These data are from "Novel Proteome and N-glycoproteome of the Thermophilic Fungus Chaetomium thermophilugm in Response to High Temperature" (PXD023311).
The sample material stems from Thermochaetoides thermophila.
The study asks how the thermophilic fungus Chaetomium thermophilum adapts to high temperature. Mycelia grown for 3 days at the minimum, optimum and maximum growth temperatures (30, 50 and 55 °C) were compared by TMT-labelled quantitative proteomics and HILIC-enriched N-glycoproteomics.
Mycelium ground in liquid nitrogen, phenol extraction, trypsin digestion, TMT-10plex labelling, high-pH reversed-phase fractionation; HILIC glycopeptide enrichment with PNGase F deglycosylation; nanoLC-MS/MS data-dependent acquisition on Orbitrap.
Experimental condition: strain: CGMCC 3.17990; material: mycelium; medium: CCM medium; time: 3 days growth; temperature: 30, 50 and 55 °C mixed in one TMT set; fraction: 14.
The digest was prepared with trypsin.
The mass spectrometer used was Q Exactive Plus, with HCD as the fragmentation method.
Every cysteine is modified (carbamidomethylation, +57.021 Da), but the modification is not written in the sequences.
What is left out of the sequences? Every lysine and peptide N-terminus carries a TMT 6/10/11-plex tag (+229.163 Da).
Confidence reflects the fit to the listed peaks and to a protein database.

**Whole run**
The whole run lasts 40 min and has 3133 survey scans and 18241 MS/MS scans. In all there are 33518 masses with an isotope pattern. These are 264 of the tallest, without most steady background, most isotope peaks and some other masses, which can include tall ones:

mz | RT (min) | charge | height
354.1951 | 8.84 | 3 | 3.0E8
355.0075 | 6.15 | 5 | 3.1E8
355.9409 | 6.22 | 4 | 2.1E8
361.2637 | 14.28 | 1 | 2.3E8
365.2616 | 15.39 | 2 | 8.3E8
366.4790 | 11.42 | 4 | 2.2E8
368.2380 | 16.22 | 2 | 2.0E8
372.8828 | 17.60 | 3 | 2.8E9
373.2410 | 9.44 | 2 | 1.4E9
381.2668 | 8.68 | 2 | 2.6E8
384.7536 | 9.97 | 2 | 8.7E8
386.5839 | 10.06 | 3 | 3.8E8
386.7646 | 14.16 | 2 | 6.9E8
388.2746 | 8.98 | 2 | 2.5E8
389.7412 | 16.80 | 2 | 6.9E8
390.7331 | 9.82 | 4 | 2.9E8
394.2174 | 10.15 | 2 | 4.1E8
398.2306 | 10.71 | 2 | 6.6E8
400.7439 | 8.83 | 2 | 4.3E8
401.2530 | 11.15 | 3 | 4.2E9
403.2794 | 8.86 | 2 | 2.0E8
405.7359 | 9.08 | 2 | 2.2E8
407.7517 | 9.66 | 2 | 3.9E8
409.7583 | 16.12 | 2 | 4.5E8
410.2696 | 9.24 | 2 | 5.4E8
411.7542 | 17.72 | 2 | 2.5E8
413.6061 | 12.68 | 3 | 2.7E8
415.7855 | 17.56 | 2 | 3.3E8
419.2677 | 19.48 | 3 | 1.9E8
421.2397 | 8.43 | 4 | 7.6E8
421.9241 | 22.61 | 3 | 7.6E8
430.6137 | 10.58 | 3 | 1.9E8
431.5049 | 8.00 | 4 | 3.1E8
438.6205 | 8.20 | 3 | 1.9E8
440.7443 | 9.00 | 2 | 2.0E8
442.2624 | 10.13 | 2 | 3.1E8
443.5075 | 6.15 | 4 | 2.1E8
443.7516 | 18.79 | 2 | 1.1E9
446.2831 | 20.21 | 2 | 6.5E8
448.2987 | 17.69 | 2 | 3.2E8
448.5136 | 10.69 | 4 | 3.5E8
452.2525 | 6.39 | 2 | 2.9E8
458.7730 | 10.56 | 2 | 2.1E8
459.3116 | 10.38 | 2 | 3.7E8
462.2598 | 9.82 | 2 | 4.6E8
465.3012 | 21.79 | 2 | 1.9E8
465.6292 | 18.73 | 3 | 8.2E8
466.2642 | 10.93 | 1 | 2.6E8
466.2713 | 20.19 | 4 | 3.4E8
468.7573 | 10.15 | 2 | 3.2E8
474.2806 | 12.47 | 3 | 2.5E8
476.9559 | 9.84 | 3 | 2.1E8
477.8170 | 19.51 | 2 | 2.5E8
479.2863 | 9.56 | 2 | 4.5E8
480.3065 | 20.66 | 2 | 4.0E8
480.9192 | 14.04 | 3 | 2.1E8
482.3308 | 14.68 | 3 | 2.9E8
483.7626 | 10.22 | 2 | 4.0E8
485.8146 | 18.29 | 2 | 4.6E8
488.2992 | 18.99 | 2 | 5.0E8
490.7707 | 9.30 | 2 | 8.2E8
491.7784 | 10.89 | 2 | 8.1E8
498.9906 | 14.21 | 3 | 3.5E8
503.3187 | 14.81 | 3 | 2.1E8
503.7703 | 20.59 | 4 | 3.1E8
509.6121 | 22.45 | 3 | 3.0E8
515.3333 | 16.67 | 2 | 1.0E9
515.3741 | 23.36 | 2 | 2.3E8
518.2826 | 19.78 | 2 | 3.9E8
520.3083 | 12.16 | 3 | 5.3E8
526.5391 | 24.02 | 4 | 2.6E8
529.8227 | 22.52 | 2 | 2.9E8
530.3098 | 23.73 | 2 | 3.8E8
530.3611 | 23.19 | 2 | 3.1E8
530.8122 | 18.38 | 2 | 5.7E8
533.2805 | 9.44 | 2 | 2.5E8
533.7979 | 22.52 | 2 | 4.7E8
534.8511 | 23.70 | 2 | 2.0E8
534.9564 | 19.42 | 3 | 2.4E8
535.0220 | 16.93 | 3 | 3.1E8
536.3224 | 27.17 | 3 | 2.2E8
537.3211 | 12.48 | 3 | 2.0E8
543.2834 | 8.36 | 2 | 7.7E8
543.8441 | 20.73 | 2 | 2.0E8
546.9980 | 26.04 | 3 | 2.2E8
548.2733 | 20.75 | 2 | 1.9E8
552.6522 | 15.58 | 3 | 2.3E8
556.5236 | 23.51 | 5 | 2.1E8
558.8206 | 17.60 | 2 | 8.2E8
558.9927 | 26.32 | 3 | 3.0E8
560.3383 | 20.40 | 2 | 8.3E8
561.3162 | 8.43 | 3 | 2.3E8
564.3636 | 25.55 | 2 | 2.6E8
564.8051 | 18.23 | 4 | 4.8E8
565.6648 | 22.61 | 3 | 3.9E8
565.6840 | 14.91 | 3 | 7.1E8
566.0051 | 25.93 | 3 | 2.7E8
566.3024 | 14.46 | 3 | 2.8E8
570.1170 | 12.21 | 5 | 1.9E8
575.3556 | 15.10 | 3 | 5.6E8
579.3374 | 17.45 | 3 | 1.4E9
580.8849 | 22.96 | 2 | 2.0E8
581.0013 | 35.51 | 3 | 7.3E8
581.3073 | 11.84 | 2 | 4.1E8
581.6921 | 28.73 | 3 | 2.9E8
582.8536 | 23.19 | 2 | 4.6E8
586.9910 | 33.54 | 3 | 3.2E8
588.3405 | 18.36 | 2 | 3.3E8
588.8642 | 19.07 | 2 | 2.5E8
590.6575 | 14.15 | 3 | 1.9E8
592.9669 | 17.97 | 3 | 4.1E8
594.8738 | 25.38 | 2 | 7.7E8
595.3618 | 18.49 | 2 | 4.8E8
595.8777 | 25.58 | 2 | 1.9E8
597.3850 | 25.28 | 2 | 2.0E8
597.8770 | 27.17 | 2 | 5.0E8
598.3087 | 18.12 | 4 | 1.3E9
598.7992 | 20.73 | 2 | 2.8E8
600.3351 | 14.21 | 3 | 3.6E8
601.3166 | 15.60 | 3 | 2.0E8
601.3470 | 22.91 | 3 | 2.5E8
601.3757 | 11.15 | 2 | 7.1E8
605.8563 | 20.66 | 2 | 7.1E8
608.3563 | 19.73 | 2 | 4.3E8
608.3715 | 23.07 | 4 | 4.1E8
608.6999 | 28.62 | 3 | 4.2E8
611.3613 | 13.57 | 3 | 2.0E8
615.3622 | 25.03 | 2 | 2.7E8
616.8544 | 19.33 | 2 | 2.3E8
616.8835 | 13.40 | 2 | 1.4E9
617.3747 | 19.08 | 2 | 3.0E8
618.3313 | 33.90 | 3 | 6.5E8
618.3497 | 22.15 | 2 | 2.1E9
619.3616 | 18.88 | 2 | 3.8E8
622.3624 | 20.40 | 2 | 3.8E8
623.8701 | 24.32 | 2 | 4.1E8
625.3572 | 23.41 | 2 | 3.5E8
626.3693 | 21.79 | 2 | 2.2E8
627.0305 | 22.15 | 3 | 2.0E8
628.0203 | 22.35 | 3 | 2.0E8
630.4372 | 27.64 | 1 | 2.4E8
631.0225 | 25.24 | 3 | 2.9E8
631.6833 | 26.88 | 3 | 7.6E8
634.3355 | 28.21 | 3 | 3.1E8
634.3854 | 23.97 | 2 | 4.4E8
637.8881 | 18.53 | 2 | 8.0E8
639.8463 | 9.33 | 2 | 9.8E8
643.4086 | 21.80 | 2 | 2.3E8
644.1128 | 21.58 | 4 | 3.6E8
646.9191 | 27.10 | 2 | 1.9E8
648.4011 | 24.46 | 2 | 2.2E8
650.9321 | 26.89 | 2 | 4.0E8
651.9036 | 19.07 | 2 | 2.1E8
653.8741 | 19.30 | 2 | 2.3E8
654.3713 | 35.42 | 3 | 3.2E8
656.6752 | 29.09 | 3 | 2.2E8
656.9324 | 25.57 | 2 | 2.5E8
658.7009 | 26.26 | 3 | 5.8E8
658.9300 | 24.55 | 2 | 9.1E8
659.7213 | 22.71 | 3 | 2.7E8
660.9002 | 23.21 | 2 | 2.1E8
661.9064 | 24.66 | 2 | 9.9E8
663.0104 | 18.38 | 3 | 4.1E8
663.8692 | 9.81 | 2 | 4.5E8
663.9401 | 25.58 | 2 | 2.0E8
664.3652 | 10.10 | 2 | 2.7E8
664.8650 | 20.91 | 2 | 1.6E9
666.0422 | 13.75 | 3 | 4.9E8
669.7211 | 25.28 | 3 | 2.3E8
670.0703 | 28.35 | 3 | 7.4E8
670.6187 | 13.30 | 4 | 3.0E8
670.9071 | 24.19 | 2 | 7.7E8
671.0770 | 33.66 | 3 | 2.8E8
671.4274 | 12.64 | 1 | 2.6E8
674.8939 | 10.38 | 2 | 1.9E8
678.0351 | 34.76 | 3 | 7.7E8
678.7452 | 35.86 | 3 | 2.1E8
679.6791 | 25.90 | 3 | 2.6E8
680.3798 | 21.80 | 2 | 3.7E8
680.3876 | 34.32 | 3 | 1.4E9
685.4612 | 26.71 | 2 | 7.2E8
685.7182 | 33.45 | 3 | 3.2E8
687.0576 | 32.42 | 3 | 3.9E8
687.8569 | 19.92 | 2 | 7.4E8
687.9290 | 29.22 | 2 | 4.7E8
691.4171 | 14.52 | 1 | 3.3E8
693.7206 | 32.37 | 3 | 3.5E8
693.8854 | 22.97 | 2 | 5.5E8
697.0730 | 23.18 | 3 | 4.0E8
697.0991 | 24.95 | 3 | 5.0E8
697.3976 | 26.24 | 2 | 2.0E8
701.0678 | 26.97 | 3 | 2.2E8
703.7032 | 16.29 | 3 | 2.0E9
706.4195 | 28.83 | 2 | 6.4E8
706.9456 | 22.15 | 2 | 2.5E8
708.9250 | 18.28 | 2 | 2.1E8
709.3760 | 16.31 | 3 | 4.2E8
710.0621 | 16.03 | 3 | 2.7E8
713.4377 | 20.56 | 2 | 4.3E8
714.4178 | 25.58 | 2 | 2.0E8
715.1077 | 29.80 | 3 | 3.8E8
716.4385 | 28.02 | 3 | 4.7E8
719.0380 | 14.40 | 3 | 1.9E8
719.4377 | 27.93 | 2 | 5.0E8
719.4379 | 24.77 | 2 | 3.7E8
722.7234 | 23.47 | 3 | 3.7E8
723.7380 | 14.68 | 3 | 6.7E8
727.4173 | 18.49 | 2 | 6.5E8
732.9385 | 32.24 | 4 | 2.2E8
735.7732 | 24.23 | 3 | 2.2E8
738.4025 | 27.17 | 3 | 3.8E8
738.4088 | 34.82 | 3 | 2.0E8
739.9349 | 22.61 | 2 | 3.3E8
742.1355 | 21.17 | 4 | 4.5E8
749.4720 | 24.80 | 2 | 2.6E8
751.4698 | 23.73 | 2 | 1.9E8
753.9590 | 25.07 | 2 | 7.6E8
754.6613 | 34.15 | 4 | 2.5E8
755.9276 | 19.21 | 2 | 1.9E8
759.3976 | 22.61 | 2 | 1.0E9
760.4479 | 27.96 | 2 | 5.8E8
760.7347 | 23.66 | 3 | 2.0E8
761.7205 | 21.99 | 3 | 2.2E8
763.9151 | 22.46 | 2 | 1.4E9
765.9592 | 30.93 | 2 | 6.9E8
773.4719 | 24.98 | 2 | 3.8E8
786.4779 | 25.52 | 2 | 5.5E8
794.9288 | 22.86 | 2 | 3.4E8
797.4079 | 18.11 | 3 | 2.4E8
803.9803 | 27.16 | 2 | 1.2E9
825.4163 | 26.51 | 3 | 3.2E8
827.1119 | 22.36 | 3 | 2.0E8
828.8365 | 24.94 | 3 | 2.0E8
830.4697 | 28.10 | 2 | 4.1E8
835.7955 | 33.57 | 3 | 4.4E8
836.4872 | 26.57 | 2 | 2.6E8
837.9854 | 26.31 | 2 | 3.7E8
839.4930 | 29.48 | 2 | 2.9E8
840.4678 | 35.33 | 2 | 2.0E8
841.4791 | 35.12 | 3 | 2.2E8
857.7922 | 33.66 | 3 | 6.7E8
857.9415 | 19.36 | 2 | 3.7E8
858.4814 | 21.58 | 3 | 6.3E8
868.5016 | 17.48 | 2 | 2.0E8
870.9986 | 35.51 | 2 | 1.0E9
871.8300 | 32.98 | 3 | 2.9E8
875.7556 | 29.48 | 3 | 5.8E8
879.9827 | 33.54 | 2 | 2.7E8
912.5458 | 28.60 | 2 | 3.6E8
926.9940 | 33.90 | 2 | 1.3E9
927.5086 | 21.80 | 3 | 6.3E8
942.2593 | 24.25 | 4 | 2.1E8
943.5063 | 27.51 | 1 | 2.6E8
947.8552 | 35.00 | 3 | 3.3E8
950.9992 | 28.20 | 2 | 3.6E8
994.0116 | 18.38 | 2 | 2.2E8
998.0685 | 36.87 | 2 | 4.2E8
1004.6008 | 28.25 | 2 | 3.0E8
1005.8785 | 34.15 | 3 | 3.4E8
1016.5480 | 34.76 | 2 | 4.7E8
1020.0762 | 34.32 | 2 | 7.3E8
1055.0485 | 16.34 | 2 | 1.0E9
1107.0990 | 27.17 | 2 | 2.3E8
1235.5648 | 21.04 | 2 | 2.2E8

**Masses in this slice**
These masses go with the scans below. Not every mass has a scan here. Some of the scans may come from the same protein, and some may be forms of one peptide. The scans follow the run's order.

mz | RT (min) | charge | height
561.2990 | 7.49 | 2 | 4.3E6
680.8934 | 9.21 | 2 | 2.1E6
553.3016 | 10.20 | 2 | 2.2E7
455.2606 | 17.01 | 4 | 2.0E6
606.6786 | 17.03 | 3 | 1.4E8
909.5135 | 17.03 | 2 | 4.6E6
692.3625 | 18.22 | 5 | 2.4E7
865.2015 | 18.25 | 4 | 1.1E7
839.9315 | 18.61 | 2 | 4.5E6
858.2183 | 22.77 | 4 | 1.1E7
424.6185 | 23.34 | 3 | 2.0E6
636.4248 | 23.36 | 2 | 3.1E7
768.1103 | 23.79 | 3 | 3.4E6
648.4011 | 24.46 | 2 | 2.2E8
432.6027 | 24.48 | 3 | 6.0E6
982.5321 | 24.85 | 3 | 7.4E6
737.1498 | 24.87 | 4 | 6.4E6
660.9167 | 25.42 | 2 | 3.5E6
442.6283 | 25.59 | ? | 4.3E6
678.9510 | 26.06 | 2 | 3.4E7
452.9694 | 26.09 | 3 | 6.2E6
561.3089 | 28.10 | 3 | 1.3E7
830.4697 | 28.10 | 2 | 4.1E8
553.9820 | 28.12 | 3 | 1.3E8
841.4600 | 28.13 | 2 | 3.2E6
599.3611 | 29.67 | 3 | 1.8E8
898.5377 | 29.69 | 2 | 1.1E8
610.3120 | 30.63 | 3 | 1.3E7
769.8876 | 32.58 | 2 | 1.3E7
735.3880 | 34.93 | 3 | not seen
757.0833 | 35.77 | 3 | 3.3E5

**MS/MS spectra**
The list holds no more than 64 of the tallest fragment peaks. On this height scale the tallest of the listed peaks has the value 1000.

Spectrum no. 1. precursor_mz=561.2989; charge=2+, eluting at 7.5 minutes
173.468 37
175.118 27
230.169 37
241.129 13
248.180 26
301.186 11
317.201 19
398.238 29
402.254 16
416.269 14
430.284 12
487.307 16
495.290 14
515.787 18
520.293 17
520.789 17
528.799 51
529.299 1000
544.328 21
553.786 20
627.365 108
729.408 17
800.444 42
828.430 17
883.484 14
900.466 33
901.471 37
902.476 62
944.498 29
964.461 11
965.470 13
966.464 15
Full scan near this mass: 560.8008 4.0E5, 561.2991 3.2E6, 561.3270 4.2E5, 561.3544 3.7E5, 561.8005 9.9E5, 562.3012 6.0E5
Annotation: 175.118 (y1) | 230.169 (whole tag) | 317.201 (b1) | 430.284 (b2) | 529.299 (precursor-CH4SO²⁺) | 544.328 (b3) | 729.408 (b5) | 800.444 (b6) | 883.484 (b7-CH4SO)
Ranked matches:
1. SINQGAM[Oxidation]R (prob. 90%)
Protein: Nucleolar protein 56 (CTHT_0018510, G0S2U4, Chaetomium thermophilum)

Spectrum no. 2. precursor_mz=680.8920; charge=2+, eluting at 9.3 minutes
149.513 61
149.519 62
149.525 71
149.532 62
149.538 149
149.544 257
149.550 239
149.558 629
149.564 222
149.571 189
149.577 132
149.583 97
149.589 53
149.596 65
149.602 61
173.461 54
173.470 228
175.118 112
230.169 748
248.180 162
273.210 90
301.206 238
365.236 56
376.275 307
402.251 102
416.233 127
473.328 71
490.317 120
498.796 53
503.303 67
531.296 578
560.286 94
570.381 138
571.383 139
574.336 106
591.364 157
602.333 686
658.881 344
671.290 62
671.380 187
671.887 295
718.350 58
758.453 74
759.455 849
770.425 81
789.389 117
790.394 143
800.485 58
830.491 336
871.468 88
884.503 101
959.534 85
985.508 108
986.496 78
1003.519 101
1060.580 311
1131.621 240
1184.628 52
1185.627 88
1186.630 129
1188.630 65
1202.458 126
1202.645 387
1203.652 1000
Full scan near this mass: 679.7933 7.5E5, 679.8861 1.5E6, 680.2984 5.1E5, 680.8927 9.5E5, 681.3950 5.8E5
Annotation: 230.169 (whole tag) | 273.210 (a1) | 301.206 (b1) | 376.275 (y1) | 402.251 (b2) | 490.317 (y2) | 503.303 (a3) | 531.296 (b3) | 574.336 (y3-NH3) | 591.364 (y3) | 602.333 (b4) | 671.887 (precursor-H2O²⁺) | 759.455 (y5) | 770.425 (b6) | 830.491 (y6) | 871.468 (b7) | 959.534 (y7) | 985.508 (b8) | 1060.580 (y8)
Ranked matches:
1. ATEAPATNK (prob. 99%)
Protein: Nucleoporin NUP152 (NUP152, G0SDP9, Chaetomium thermophilum)

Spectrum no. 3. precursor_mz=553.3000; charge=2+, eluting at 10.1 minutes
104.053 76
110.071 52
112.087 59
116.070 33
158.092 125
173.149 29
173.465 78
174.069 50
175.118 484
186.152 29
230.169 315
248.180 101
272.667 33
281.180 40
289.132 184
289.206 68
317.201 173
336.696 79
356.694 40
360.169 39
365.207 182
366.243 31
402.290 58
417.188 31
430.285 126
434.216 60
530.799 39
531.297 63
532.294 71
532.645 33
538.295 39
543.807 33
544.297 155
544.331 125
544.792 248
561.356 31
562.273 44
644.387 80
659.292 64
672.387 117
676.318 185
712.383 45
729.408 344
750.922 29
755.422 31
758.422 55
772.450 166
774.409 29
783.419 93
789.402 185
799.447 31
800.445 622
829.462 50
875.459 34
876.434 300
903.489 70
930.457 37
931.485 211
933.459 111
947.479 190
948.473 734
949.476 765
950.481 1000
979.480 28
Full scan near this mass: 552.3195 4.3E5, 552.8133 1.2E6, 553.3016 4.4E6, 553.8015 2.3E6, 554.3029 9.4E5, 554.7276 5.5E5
Compared with scan 1, the neutral mass is about 16.00 Da lighter. Recurring here: that scan's b1, b2, b3, b5, b6 and y1.
Annotation: 104.053 (immonium M) | 112.087 (immonium R-NH3) | 158.092 (y1-NH3) | 175.118 (y1) | 230.169 (whole tag) | 289.132 (y2-NH3) | 289.206 (a1) | 317.201 (b1) | 360.169 (y3-NH3) | 402.290 (a2) | 417.188 (y4-NH3) | 430.285 (b2) | 434.216 (y4) | 544.297 (precursor-H2O²⁺) | 544.331 (b3) | 544.792 (precursor-NH3²⁺) | 562.273 (y5) | 644.387 (a4) | 659.292 (y6-NH3) | 672.387 (b4) | 676.318 (y6) | 712.383 (b5-NH3) | 729.408 (b5) | 772.450 (a6) | 783.419 (b6-NH3) | 789.402 (y7) | 800.445 (b6) | 903.489 (a7) | 931.485 (b7)
Ranked matches:
1. SINQGAMR (prob. 99%)
Protein: Nucleolar protein 56 (CTHT_0018510, G0S2U4, Chaetomium thermophilum)

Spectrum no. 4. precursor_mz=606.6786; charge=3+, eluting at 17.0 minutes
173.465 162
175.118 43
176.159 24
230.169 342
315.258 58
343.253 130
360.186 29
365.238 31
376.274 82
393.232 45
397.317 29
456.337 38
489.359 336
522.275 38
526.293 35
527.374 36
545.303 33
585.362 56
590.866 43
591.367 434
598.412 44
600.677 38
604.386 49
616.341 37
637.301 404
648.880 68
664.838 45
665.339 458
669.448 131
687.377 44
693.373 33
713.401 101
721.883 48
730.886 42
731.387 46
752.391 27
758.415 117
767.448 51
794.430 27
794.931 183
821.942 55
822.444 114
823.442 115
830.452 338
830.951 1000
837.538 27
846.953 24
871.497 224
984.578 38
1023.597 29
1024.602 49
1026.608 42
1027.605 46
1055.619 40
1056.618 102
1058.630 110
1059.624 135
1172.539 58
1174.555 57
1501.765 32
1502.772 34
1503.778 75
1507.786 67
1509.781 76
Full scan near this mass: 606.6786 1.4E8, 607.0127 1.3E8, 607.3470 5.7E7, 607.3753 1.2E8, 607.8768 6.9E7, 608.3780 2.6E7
Annotation: 230.169 (whole tag) | 365.238 (a1) | 376.274 (y1) | 393.232 (b1) | 489.359 (y2) | 522.275 (b2) | 526.293 (b5²⁺) | 591.367 (y6²⁺) | 600.677 (precursor-H2O³⁺) | 604.386 (y3) | 637.301 (b3) | 648.880 (y7²⁺) | 665.339 (b7²⁺) | 693.373 (int(N[Deamidated]GKY)) | 713.401 (y8²⁺) | 721.883 (b8²⁺) | 767.448 (y4)
Ranked matches:
1. YEN[Deamidated]GKYDIK (prob. 99%)
Protein: Maltose/maltodextrin-binding periplasmic protein (malE, P0AEX9, Escherichia coli)

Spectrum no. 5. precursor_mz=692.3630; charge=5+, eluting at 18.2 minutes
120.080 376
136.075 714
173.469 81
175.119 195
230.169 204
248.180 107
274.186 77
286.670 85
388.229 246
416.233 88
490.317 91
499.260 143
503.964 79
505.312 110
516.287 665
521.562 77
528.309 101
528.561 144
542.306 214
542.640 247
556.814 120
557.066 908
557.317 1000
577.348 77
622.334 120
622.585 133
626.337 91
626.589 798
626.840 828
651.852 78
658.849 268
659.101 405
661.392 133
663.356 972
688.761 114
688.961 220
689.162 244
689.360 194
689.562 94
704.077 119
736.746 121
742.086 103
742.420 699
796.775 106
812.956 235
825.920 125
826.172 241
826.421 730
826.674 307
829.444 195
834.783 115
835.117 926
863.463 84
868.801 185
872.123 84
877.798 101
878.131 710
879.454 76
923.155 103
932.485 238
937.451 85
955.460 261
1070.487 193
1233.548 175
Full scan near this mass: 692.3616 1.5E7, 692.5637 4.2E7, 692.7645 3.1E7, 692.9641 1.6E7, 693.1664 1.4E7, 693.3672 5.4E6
Annotation: 120.080 (immonium F) | 136.075 (immonium Y) | 175.119 (y1) | 230.169 (whole tag) | 274.186 (y2) | 286.670 (b3²⁺) | 388.229 (y3) | 416.233 (b2) | 499.260 (y4-NH3) | 503.964 (b10³⁺) | 505.312 (b5-NH3²⁺) | 516.287 (y4) | 542.306 (b11³⁺) | 542.640 (b11³⁺+i) | 661.392 (b12³⁺) | 663.356 (y5) | 688.761 (precursor-H2O⁵⁺) | 688.961 (precursor-NH3⁵⁺) | 689.162 (precursor-NH3⁵⁺+i) | 689.360 (precursor-NH3⁵⁺+2i) | 689.562 (precursor-NH3⁵⁺+3i) | 704.077 (b13³⁺) | 742.420 (b14³⁺) | 796.775 (b15³⁺) | 812.956 (b11²⁺) | 826.421 (y6) | 835.117 (b16³⁺) | 878.131 (b17³⁺) | 932.485 (b18³⁺) | 937.451 (y7-H2O) | 955.460 (y7) | 1070.487 (y8) | 1233.548 (y9)
Ranked matches:
1. ADRPKPVSAEDKQDYDEYFQNVR (prob. 99%)
Protein: Phenylalanine--tRNA ligase alpha subunit (CTHT_0027130, G0S6W7, Chaetomium thermophilum)

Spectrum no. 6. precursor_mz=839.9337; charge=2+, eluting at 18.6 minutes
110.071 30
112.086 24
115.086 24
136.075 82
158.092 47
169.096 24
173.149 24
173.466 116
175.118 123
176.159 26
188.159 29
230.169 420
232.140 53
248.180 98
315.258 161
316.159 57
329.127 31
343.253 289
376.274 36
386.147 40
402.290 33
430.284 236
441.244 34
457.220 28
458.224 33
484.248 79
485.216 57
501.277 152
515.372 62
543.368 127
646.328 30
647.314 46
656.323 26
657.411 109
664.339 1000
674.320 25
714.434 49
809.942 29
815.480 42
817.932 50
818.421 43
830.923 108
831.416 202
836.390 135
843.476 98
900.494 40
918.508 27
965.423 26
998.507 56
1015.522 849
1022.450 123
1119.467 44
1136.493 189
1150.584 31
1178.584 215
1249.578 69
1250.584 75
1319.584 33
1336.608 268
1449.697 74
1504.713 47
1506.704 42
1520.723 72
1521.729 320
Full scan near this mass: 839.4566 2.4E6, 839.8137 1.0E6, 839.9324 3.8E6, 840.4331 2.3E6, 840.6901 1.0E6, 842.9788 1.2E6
Annotation: 112.086 (immonium R-NH3) | 136.075 (immonium Y) | 158.092 (y1-NH3) | 169.096 (int(PA)) | 175.118 (y1) | 230.169 (whole tag) | 232.140 (y2) | 315.258 (a1) | 316.159 (y3-NH3) | 343.253 (b1) | 402.290 (a2) | 430.284 (b2) | 484.248 (y5-NH3) | 501.277 (y5) | 515.372 (a3) | 543.368 (b3) | 646.328 (y6-H2O) | 647.314 (y6-NH3) | 657.411 (b4) | 664.339 (y6) | 714.434 (b5) | 815.480 (a6) | 830.923 (precursor-H2O²⁺) | 831.416 (precursor-NH3²⁺) | 836.390 (y8) | 843.476 (b6) | 900.494 (b7) | 965.423 (y9) | 1015.522 (b8) | 1022.450 (y10) | 1119.467 (y11-NH3) | 1136.493 (y11) | 1150.584 (a9) | 1178.584 (b9) | 1249.578 (y12) | 1250.584 (y12+i) | 1319.584 (y13-NH3) | 1336.608 (y13)
Ranked matches:
1. LSINGEGDYPATGR (prob. 99%)
Protein: DnaJ homolog 1, mitochondrial (CTHT_0030270, G0S3Q7, Chaetomium thermophilum)

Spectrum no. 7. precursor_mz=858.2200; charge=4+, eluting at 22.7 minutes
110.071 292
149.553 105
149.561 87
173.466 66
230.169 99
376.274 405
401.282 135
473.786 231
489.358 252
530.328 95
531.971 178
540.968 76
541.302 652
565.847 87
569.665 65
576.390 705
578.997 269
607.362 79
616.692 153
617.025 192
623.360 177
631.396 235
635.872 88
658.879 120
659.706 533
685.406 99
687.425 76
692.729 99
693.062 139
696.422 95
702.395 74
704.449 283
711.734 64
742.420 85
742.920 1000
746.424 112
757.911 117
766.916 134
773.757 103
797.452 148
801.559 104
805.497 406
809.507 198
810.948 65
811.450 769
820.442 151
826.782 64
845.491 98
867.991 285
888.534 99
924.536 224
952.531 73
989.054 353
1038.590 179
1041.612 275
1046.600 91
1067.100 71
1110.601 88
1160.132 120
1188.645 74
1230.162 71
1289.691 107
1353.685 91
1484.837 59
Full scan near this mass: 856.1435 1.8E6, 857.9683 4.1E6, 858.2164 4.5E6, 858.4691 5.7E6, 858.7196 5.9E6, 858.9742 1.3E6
Annotation: 110.071 (immonium H) | 230.169 (whole tag) | 376.274 (y1) | 401.282 (b3²⁺) | 489.358 (y2) | 541.302 (b11³⁺) | 576.390 (y3) | 578.997 (b12³⁺) | 607.362 (b7²⁺) | 616.692 (b13³⁺) | 617.025 (b13³⁺+i) | 635.872 (b8²⁺) | 659.706 (b14³⁺) | 685.406 (b9²⁺) | 687.425 (y4-NH3) | 692.729 (b15³⁺) | 693.062 (b15³⁺+i) | 704.449 (y4) | 711.734 (b16³⁺) | 742.920 (b10²⁺) | 773.757 (b18³⁺) | 801.559 (b3) | 805.497 (y5) | 811.450 (b11²⁺) | 867.991 (b12²⁺) | 888.534 (y6-CH4SO) | 924.536 (b13²⁺) | 952.531 (y6) | 989.054 (b14²⁺) | 1038.590 (b15²⁺) | 1046.600 (y8-CH4SO) | 1067.100 (b16²⁺) | 1110.601 (y8) | 1160.132 (b18²⁺) | 1188.645 (b19²⁺) | 1230.162 (b20-H2O²⁺) | 1289.691 (y11-CH4SO) | 1353.685 (y11) | 1484.837 (b10)
Ranked matches:
1. KLTPGEEGVDHIIEVGGEGTM[Oxidation]TQSLK via the M+1 peak (prob. 99%)
Protein: Alcohol dehydrogenase-like protein (CTHT_0049370, G0SB93, Chaetomium thermophilum)

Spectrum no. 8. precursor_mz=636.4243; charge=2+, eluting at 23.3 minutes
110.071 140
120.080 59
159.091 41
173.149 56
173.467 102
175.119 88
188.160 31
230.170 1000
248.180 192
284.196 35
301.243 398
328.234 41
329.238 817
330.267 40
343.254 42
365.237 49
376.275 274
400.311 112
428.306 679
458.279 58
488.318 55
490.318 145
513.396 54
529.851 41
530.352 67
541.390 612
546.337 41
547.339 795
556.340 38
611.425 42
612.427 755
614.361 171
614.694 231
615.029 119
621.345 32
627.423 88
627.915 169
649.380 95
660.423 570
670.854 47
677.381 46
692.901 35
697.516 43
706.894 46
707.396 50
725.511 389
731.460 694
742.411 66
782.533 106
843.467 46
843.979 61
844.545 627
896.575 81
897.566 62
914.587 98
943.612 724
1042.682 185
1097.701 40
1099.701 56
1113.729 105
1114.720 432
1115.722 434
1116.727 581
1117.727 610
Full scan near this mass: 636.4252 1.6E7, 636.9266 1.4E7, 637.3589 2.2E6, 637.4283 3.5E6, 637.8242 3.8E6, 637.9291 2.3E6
Annotation: 230.170 (whole tag) | 284.196 (int(VLA)) | 301.243 (a1) | 329.238 (b1) | 376.275 (y1) | 400.311 (a2) | 428.306 (b2) | 490.318 (y2) | 513.396 (a3) | 541.390 (b3) | 547.339 (y3) | 612.427 (b4) | 627.423 (precursor-H2O²⁺) | 627.915 (precursor-NH3²⁺) | 660.423 (y4) | 697.516 (a5) | 725.511 (b5) | 731.460 (y5) | 782.533 (b6) | 844.545 (y6) | 896.575 (b7) | 943.612 (y7)
Ranked matches:
1. VVLAIGNK (prob. 99%)
Protein: Nucleolar protein 56 (CTHT_0018510, G0S2U4, Chaetomium thermophilum)

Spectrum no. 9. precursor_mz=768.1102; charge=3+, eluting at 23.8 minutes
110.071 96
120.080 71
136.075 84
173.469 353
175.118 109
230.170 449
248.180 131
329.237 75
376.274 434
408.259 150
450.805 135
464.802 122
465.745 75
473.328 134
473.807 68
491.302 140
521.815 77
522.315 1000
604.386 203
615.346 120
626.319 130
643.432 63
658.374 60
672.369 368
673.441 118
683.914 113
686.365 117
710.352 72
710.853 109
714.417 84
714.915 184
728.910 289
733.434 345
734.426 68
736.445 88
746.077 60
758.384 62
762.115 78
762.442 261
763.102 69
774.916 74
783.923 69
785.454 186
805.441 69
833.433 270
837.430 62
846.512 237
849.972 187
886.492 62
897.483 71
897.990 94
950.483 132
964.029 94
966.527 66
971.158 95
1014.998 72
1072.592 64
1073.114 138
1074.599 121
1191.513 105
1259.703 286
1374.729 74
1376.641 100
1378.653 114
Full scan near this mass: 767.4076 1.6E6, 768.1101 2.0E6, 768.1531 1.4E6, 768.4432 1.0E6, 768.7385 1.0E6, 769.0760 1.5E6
Annotation: 230.170 (whole tag) | 376.274 (y1) | 408.259 (b3²⁺) | 464.802 (b4²⁺) | 491.302 (y2) | 522.315 (b5²⁺) | 604.386 (y3) | 615.346 (b7²⁺) | 672.369 (b8²⁺) | 728.910 (b9²⁺) | 733.434 (y4) | 762.115 (precursor-H2O³⁺) | 762.442 (precursor-NH3³⁺) | 785.454 (b10²⁺) | 846.512 (y5) | 849.972 (b11²⁺) | 964.029 (b13²⁺) | 1259.703 (y9) | 1374.729 (y10)
Ranked matches:
1. KNNIN[Deamidated]GENLLELDK (prob. 99%)
Protein: mitogen-activated protein kinase (CTHT_0022860, G0S4H6, Chaetomium thermophilum)

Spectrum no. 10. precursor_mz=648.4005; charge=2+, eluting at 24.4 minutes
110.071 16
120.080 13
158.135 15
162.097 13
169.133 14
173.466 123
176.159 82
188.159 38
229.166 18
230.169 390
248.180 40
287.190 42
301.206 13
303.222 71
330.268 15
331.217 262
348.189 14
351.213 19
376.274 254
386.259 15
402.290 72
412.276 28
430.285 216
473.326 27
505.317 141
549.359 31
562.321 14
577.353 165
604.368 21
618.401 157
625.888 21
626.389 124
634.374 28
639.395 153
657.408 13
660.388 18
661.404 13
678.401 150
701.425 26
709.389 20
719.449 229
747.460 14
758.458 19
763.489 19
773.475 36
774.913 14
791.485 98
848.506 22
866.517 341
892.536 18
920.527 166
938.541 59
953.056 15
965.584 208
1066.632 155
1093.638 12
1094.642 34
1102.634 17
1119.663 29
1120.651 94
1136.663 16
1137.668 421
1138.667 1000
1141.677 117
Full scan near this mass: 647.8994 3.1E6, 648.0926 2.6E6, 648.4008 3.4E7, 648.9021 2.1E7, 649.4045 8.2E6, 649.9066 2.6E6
Annotation: 120.080 (immonium F) | 230.169 (whole tag) | 303.222 (a1) | 331.217 (b1) | 348.189 (int(VFT)) | 376.274 (y1) | 402.290 (a2) | 412.276 (b2-H2O) | 430.285 (b2) | 505.317 (y2) | 549.359 (a3) | 577.353 (b3) | 618.401 (y3) | 639.395 (precursor-H2O²⁺) | 660.388 (b4-H2O) | 678.401 (b4) | 719.449 (y4) | 763.489 (a5) | 773.475 (b5-H2O) | 791.485 (b5) | 848.506 (y5-H2O) | 866.517 (y5) | 892.536 (a6) | 920.527 (b6) | 965.584 (y6)
Ranked matches:
1. TVFTLEK (prob. 85%)
2. TVFTIEK (prob. 10%)
The sequence fits with Ile and with Leu.
Protein: Alcohol dehydrogenase-like protein (CTHT_0049370, G0SB93, Chaetomium thermophilum)

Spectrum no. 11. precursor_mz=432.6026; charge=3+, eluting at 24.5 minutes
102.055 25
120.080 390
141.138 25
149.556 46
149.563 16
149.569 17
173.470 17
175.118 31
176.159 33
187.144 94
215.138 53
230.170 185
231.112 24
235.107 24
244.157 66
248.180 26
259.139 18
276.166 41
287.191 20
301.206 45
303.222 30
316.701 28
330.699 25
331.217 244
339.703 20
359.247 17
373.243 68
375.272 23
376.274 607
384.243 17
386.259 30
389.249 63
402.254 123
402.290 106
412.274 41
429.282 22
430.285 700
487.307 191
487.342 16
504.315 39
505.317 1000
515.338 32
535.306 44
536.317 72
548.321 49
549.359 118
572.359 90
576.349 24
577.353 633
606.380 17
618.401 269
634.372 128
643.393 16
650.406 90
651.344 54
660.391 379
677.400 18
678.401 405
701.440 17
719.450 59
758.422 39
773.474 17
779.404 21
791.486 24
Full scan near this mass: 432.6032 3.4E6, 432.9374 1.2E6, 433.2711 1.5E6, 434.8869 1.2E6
Same neutral mass as scan 10, at another charge and at about the same time. The peaks in common include scan 10's b2, b3, b4, b5, y1, y2, y3 and y4.
Annotation: 102.055 (immonium E) | 120.080 (immonium F) | 187.144 (int(TL-CO)) | 215.138 (int(TL)) | 230.170 (whole tag) | 244.157 (y2-H2O²⁺) | 303.222 (a1) | 331.217 (b1) | 359.247 (y1-NH3) | 376.274 (y1) | 402.290 (a2) | 412.274 (b2-H2O) | 430.285 (b2) | 487.307 (y2-H2O) | 505.317 (y2) | 549.359 (a3) | 577.353 (b3) | 618.401 (y3) | 650.406 (a4) | 660.391 (b4-H2O) | 678.401 (b4) | 701.440 (y4-H2O) | 719.450 (y4) | 773.474 (b5-H2O) | 791.486 (b5)
Ranked matches:
1. TVFTLEK (prob. 85%)
2. TVFTIEK (prob. 10%)
The sequence fits with Ile and with Leu.
Protein: Alcohol dehydrogenase-like protein (CTHT_0049370, G0SB93, Chaetomium thermophilum)

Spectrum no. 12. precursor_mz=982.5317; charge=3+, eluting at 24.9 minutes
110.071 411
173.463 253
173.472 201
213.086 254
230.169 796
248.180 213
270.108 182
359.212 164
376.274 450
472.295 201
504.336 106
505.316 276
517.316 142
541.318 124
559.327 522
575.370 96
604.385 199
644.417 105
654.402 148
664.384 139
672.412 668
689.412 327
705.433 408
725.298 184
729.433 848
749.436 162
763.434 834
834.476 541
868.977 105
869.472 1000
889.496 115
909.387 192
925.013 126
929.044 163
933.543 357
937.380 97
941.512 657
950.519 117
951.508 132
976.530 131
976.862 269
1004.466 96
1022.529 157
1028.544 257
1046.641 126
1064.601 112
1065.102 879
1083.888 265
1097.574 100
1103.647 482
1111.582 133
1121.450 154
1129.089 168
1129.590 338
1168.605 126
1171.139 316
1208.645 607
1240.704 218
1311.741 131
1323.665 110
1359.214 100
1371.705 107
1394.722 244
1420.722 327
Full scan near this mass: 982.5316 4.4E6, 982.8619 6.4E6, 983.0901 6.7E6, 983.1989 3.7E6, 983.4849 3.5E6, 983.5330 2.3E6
Annotation: 230.169 (whole tag) | 270.108 (int(PN[Deamidated]G)) | 376.274 (y1) | 504.336 (y2) | 517.316 (b3) | 575.370 (y3) | 664.384 (b4) | 689.412 (y4) | 763.434 (b11²⁺) | 869.472 (b13²⁺) | 889.496 (y12²⁺) | 925.013 (y13²⁺) | 951.508 (y6) | 976.530 (precursor-H2O³⁺) | 976.862 (precursor-NH3³⁺) | 1064.601 (y7) | 1097.574 (b9) | 1129.089 (b18²⁺) | 1129.590 (b18²⁺+i) | 1168.605 (b10) | 1208.645 (y9) | 1323.665 (y10) | 1420.722 (y11)
Ranked matches:
1. SSLFSSSTAAKPN[Deamidated]GSIFDNAQK (prob. 99%)
Protein: Nucleoporin NUP152 (NUP152, G0SDP9, Chaetomium thermophilum)

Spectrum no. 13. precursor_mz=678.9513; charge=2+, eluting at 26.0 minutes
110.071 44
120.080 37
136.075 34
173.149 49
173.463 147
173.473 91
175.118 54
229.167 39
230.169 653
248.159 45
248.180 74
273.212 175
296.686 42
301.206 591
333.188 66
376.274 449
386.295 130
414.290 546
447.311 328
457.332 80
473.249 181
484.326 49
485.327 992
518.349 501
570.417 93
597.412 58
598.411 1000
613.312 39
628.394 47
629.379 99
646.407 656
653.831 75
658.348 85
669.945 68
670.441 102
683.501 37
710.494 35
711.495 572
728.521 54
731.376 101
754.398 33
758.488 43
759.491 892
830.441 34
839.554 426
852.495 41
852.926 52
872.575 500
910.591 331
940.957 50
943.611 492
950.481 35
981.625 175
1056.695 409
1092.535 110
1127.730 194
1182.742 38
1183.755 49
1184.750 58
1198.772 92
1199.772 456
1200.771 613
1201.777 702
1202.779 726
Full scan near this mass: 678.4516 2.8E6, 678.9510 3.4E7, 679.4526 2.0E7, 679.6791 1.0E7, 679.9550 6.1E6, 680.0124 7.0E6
Annotation: 230.169 (whole tag) | 273.212 (a1) | 301.206 (b1) | 376.274 (y1) | 386.295 (a2) | 414.290 (b2) | 447.311 (y2) | 457.332 (a3) | 485.327 (b3) | 518.349 (y3) | 570.417 (a4) | 598.411 (b4) | 628.394 (y4-H2O) | 629.379 (y4-NH3) | 646.407 (y4) | 669.945 (precursor-H2O²⁺) | 670.441 (precursor-NH3²⁺) | 683.501 (a5) | 711.495 (b5) | 759.491 (y5) | 839.554 (b6) | 872.575 (y6) | 910.591 (b7) | 943.611 (y7) | 981.625 (b8) | 1056.695 (y8)
Ranked matches:
1. ALAIIQAAK (prob. 99%)
Protein: Nucleolar protein 56 (CTHT_0018510, G0S2U4, Chaetomium thermophilum)
Probably co-isolated: TEGVDVFDMRPLDASR, 3+, precursor 679.68. Ions: 175.118 (y1) | 333.188 (y3) | 658.348 (y6) | 731.376 (b5) | 830.441 (b6) | 1092.535 (b8)

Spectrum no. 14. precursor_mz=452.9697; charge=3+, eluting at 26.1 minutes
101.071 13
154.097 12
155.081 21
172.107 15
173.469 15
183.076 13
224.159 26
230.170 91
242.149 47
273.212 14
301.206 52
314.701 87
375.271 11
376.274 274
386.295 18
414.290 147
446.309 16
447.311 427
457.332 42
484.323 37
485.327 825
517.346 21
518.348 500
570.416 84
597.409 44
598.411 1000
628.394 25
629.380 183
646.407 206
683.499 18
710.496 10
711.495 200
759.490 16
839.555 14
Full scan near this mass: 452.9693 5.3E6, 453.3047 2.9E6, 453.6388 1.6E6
The same neutral mass as scan 13, in a different charge state and at about the same time. Recurring here: scan 13's b4, b5, b6, y1, y2, y3, y4 and y5.
Annotation: 101.071 (immonium Q) | 224.159 (y2²⁺) | 230.170 (whole tag) | 242.149 (int(IQ)) | 273.212 (a1) | 301.206 (b1) | 376.274 (y1) | 386.295 (a2) | 414.290 (b2) | 447.311 (y2) | 457.332 (a3) | 485.327 (b3) | 518.348 (y3) | 570.416 (a4) | 598.411 (b4) | 628.394 (y4-H2O) | 629.380 (y4-NH3) | 646.407 (y4) | 683.499 (a5) | 711.495 (b5) | 759.490 (y5) | 839.555 (b6)
Ranked matches:
1. ALAIIQAAK (prob. 99%)
Protein: Nucleolar protein 56 (CTHT_0018510, G0S2U4, Chaetomium thermophilum)

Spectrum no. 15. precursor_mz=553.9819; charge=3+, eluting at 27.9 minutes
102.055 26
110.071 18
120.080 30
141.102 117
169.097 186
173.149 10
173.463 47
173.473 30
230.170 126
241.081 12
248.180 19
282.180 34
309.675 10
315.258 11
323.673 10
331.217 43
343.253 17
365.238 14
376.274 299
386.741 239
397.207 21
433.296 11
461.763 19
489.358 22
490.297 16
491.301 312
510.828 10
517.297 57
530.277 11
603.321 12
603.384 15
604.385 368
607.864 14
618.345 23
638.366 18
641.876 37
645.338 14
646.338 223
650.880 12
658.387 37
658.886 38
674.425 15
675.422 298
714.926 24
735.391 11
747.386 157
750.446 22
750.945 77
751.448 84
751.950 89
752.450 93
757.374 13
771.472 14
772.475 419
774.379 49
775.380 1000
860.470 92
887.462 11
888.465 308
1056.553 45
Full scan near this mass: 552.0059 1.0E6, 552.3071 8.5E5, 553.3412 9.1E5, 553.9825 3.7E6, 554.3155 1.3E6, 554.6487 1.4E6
Annotation: 102.055 (immonium E) | 141.102 (int(PA-CO)) | 169.097 (int(PA)) | 230.170 (whole tag) | 282.180 (int(IPA)) | 331.217 (b1) | 376.274 (y1) | 386.741 (y5²⁺) | 397.207 (int(PALD)) | 491.301 (y2) | 517.297 (b2) | 604.385 (y3) | 618.345 (a3) | 646.338 (b3) | 675.422 (y4) | 747.386 (a4) | 757.374 (b4-H2O) | 772.475 (y5) | 775.380 (b4) | 860.470 (a5) | 888.465 (b5) | 1056.553 (b7)
Ranked matches:
1. TWEEIPALDK (prob. 99%)
Protein: Maltose/maltodextrin-binding periplasmic protein (malE, P0AEX9, Escherichia coli)

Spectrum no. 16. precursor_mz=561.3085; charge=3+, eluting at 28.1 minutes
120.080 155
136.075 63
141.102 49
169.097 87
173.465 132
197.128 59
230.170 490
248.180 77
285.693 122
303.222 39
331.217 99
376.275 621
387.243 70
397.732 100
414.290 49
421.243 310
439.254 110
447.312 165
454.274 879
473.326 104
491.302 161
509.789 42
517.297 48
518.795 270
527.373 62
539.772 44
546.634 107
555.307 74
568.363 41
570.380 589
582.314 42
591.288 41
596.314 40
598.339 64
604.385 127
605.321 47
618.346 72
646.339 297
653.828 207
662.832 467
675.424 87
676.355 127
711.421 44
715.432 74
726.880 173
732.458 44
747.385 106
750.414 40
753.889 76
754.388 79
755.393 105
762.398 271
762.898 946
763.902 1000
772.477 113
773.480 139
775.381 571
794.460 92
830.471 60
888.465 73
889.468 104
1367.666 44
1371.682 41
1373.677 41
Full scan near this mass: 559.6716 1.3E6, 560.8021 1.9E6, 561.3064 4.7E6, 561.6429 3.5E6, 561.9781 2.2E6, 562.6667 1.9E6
Annotation: nothing assigned
Ranked matches: no confident match

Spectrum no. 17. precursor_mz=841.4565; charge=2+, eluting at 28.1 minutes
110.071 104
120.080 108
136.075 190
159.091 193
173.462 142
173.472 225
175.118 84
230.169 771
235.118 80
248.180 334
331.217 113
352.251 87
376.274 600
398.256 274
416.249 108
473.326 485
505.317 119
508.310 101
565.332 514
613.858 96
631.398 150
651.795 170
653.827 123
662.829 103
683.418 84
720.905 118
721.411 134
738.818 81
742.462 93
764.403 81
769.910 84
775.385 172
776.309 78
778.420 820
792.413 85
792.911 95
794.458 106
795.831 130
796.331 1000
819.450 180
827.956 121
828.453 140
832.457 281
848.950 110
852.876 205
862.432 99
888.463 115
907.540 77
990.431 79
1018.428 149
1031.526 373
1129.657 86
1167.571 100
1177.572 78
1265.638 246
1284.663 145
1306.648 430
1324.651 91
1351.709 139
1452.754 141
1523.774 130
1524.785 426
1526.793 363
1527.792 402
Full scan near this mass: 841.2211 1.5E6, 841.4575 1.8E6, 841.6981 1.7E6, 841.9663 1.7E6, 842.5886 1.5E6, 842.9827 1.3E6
Annotation: nothing assigned
Ranked matches: no reliable match

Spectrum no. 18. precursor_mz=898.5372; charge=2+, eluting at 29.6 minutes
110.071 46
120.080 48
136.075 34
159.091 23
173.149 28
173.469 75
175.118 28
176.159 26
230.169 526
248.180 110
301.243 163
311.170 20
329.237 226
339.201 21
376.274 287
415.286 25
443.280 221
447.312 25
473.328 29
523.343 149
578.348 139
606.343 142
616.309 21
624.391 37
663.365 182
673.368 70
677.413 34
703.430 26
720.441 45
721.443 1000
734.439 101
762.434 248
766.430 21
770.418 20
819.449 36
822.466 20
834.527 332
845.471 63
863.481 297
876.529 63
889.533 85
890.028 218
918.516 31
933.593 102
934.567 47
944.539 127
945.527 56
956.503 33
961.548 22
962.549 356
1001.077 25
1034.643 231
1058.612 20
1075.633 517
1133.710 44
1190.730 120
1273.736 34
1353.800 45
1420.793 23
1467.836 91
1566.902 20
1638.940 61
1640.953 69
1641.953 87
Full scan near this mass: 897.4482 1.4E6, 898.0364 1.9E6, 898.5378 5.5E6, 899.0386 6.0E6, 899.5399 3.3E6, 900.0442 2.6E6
Annotation: 120.080 (immonium F) | 136.075 (immonium Y) | 230.169 (whole tag) | 301.243 (a1) | 329.237 (b1) | 376.274 (y1) | 415.286 (a2) | 443.280 (b2) | 523.343 (y2) | 578.348 (a3) | 606.343 (b3) | 624.391 (y3) | 663.365 (b4) | 703.430 (y4-H2O) | 721.443 (y4) | 734.439 (a5) | 762.434 (b5) | 834.527 (y5) | 845.471 (b6-H2O) | 863.481 (b6) | 889.533 (precursor-H2O²⁺) | 890.028 (precursor-NH3²⁺) | 933.593 (y6) | 944.539 (b7-H2O) | 945.527 (b7-NH3) | 962.549 (b7) | 1034.643 (y7) | 1058.612 (b8-NH3) | 1075.633 (b8) | 1133.710 (y8) | 1190.730 (y9) | 1273.736 (b10) | 1353.800 (y10) | 1420.793 (b11) | 1467.836 (y11)
Ranked matches:
1. VNYGVTVLPTFK (prob. 99%)
Protein: Maltose/maltodextrin-binding periplasmic protein (malE, P0AEX9, Escherichia coli)

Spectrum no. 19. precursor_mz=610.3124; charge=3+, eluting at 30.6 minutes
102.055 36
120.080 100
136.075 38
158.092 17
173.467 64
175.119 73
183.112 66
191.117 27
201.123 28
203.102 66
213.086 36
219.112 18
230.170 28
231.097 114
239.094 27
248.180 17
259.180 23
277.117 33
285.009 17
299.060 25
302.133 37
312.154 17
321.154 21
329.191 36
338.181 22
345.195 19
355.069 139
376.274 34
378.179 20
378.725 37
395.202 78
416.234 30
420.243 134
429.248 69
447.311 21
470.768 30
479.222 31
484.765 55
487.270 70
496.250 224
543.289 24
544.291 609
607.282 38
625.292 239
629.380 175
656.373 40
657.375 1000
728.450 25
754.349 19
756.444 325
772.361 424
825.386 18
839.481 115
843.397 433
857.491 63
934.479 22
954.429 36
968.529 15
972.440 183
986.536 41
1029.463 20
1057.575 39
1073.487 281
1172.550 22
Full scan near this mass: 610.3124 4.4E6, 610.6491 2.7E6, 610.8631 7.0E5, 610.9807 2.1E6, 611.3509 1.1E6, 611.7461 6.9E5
Annotation: 102.055 (immonium E) | 120.080 (immonium F) | 136.075 (immonium Y) | 158.092 (y1-NH3) | 175.119 (y1) | 183.112 (int(VT-H2O)) | 191.117 (int(AF-CO)) | 201.123 (int(VT)) | 203.102 (int(TE-CO)) | 213.086 (int(TE-H2O)) | 219.112 (int(AF)) | 230.170 (whole tag) | 231.097 (int(TE)) | 277.117 (int(FE)) | 302.133 (int(TEA)) | 321.154 (y2-NH3) | 338.181 (y2) | 345.195 (b1) | 378.179 (y3-NH3) | 395.202 (y3) | 416.234 (b2) | 479.222 (y4-NH3) | 487.270 (b3) | 496.250 (y4) | 544.291 (b4) | 607.282 (y5-H2O) | 625.292 (y5) | 629.380 (a5) | 657.375 (b5) | 728.450 (a6) | 754.349 (y6-H2O) | 756.444 (b6) | 772.361 (y6) | 825.386 (y7-H2O) | 839.481 (b7-H2O) | 843.397 (y7) | 857.491 (b7) | 954.429 (y8-H2O) | 968.529 (b8-H2O) | 972.440 (y8) | 986.536 (b8) | 1057.575 (b9) | 1073.487 (y9) | 1172.550 (y10)
Ranked matches:
1. DAAGLVTEAFETGYR (prob. 99%)
Protein: Aldo-keto reductase-like protein (CTHT_0071880, G0SFR8, Chaetomium thermophilum)

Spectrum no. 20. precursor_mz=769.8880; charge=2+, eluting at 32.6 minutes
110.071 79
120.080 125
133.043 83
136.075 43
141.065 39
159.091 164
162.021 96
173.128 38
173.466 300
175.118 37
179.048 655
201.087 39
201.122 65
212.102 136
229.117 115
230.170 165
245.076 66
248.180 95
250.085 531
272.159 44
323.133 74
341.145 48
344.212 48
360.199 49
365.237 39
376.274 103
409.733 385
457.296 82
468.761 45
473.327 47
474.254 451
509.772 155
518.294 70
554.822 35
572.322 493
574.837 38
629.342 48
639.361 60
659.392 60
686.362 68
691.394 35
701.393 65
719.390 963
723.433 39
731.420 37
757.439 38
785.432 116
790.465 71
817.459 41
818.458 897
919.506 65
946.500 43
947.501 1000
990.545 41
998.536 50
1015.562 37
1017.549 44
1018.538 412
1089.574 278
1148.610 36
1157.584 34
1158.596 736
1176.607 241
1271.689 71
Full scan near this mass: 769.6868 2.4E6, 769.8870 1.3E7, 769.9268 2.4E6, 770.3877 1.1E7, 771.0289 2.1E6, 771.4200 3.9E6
Annotation: 120.080 (immonium F) | 133.043 (immonium C(cam)) | 173.128 (int(SL-CO)) | 179.048 (y1) | 201.087 (int(EA)) | 201.122 (int(SL)) | 229.117 (int(LD)) | 230.170 (whole tag) | 250.085 (y2) | 272.159 (int(ASL)) | 344.212 (b1) | 457.296 (b2) | 572.322 (b3) | 691.394 (a4) | 719.390 (b4) | 790.465 (a5) | 818.458 (b5) | 919.506 (a6) | 947.501 (b6) | 990.545 (a7) | 1018.538 (b7) | 1089.574 (b8) | 1148.610 (a9) | 1158.596 (b9-H2O) | 1176.607 (b9) | 1271.689 (b10-H2O)
Ranked matches:
1. NLDFVEAASLAC (prob. 99%)
Protein: Alcohol dehydrogenase-like protein (CTHT_0049370, G0SB93, Chaetomium thermophilum)

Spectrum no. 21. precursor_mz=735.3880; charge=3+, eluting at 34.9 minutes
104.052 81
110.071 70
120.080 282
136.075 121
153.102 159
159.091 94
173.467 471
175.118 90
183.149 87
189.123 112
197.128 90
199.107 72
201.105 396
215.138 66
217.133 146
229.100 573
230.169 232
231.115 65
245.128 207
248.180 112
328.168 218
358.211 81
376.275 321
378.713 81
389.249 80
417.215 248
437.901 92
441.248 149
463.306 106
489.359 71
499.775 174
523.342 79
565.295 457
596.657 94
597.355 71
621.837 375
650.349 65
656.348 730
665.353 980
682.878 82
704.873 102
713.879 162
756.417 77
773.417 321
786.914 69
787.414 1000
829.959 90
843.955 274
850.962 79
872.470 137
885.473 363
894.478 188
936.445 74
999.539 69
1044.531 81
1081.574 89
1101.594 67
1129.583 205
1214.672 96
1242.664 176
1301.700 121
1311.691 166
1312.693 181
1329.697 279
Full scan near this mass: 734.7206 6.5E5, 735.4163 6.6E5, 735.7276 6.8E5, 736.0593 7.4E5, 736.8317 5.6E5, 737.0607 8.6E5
Annotation: 104.052 (immonium M) | 120.080 (immonium F) | 189.123 (y2) | 197.128 (int(LT-H2O)) | 199.107 (int(TP)) | 201.105 (int(PM-CO)) | 215.138 (int(LT)) | 217.133 (int(PF-CO)) | 229.100 (int(PM)) | 230.169 (whole tag) | 231.115 (int(MV)) | 245.128 (int(PF)) | 328.168 (int(PMV)) | 358.211 (int(PFL)) | 378.713 (b5²⁺) | 417.215 (y4) | 499.775 (b7²⁺) | 565.295 (b8²⁺) | 621.837 (b9²⁺) | 656.348 (b10-H2O²⁺) | 665.353 (b10²⁺) | 704.873 (b11-H2O²⁺) | 713.879 (b11²⁺) | 756.417 (b5) | 787.414 (b12²⁺) | 843.955 (b13²⁺) | 894.478 (b14²⁺) | 1101.594 (a8) | 1129.583 (b8) | 1214.672 (a9) | 1242.664 (b9) | 1301.700 (y12-H2O) | 1311.691 (b10-H2O) | 1312.693 (b10-H2O+i) | 1329.697 (b10)
Ranked matches:
1. RPSADELMLSPFLTPMVA (prob. 99%)
Protein: mitogen-activated protein kinase (CTHT_0022860, G0S4H6, Chaetomium thermophilum)

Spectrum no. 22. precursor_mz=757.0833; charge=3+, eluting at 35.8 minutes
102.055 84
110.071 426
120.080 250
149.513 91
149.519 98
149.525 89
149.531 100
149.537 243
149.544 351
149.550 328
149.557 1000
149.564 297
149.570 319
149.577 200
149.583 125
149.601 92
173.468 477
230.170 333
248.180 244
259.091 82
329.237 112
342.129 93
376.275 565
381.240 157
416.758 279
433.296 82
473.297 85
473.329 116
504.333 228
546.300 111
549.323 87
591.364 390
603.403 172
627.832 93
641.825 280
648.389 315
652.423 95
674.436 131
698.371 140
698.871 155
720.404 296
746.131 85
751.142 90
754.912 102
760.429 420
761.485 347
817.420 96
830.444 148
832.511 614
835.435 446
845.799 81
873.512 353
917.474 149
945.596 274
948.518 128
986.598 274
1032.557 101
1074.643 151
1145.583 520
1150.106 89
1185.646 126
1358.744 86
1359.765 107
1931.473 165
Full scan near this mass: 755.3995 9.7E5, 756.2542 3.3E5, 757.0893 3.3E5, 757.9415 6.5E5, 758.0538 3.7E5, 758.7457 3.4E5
Annotation: 102.055 (immonium E) | 110.071 (immonium H) | 230.170 (whole tag) | 473.329 (a3) | 546.300 (y5) | 641.825 (b10²⁺) | 698.371 (b11²⁺) | 698.871 (b11²⁺+i) | 754.912 (b12²⁺) | 760.429 (y7) | 830.444 (b6) | 873.512 (y8) | 917.474 (b7) | 986.598 (y9) | 1145.583 (b9)
Ranked matches:
1. LSAAEESLDHLITLVSNAR via the M+1 peak (prob. 90%)
Protein: GID complex catalytic subunit 2 (CTHT_0073600, G0SHW4, Chaetomium thermophilum)

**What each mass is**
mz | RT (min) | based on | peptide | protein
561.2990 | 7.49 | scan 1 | SINQGAM[Oxidation]R | Nucleolar protein 56 (G0S2U4)
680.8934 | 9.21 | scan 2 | ATEAPATNK | NUP152
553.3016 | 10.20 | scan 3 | SINQGAMR | Nucleolar protein 56 (G0S2U4)
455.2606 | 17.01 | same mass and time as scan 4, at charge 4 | YEN[Deamidated]GKYDIK | malE
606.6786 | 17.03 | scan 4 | YEN[Deamidated]GKYDIK | malE
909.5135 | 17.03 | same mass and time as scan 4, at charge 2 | YEN[Deamidated]GKYDIK | malE
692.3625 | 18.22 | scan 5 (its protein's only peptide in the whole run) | ADRPKPVSAEDKQDYDEYFQNVR | Phenylalanine--tRNA ligase alpha subunit (G0S6W7) (rests on one peptide)
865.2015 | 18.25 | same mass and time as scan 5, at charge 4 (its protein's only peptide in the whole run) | ADRPKPVSAEDKQDYDEYFQNVR | Phenylalanine--tRNA ligase alpha subunit (G0S6W7) (rests on one peptide)
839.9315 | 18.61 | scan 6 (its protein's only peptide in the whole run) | LSINGEGDYPATGR | DnaJ homolog 1, mitochondrial (G0S3Q7) (rests on one peptide)
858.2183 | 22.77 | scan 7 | KLTPGEEGVDHIIEVGGEGTM[Oxidation]TQSLK via the M+1 peak | Alcohol dehydrogenase-like protein (G0SB93)
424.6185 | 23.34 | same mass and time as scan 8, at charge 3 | VVLAIGNK | Nucleolar protein 56 (G0S2U4)
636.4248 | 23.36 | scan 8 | VVLAIGNK | Nucleolar protein 56 (G0S2U4)
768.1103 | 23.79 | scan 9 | KNNIN[Deamidated]GENLLELDK | mitogen-activated protein kinase (G0S4H6)
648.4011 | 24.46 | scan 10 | TVFTLEK | Alcohol dehydrogenase-like protein (G0SB93)
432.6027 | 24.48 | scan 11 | TVFTLEK | Alcohol dehydrogenase-like protein (G0SB93)
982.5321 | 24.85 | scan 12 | SSLFSSSTAAKPN[Deamidated]GSIFDNAQK | NUP152
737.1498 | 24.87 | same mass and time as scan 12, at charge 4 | SSLFSSSTAAKPN[Deamidated]GSIFDNAQK | NUP152
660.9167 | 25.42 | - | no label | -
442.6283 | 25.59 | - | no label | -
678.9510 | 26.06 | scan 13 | ALAIIQAAK | Nucleolar protein 56 (G0S2U4)
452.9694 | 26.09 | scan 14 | ALAIIQAAK | Nucleolar protein 56 (G0S2U4)
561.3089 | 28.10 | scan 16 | no label | -
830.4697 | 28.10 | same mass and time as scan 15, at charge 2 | TWEEIPALDK | malE
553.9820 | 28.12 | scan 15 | TWEEIPALDK | malE
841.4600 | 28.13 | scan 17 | no label | -
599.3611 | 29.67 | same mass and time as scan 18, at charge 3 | VNYGVTVLPTFK | malE
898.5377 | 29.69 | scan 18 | VNYGVTVLPTFK | malE
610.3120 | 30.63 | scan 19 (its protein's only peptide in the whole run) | DAAGLVTEAFETGYR | Aldo-keto reductase-like protein (G0SFR8) (rests on one peptide)
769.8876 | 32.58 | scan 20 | NLDFVEAASLAC | Alcohol dehydrogenase-like protein (G0SB93)
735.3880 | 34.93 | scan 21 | RPSADELMLSPFLTPMVA | mitogen-activated protein kinase (G0S4H6)
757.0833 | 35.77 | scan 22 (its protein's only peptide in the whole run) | LSAAEESLDHLITLVSNAR via the M+1 peak | GID complex catalytic subunit 2 (G0SHW4) (rests on one peptide)

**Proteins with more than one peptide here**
- Scans 1, 3, 8, 13 and 14: 3 peptides of Nucleolar protein 56 (CTHT_0018510, G0S2U4, Chaetomium thermophilum). These scans cover residues 190-197, 222-229 and 251-259 of its 523 residues.
- Scans 2 and 12: 2 peptides of Nucleoporin NUP152 (NUP152, G0SDP9, Chaetomium thermophilum). These scans cover residues 384-392 and 443-464 of its 1463 residues.
- Scans 4, 15 and 18: 3 peptides of Maltose/maltodextrin-binding periplasmic protein (malE, P0AEX9, Escherichia coli). These scans cover residues 154-163, 197-205 and 266-277 of its 396 residues.
- Scans 7, 10, 11 and 20: 3 peptides of Alcohol dehydrogenase-like protein (CTHT_0049370, G0SB93, Chaetomium thermophilum). These scans cover residues 139-150, 230-255 and 318-324 of its 346 residues.
- Scans 9 and 21: 2 peptides of mitogen-activated protein kinase (CTHT_0022860, G0S4H6, Chaetomium thermophilum). These scans cover residues 80-93 and 885-902 of its 902 residues.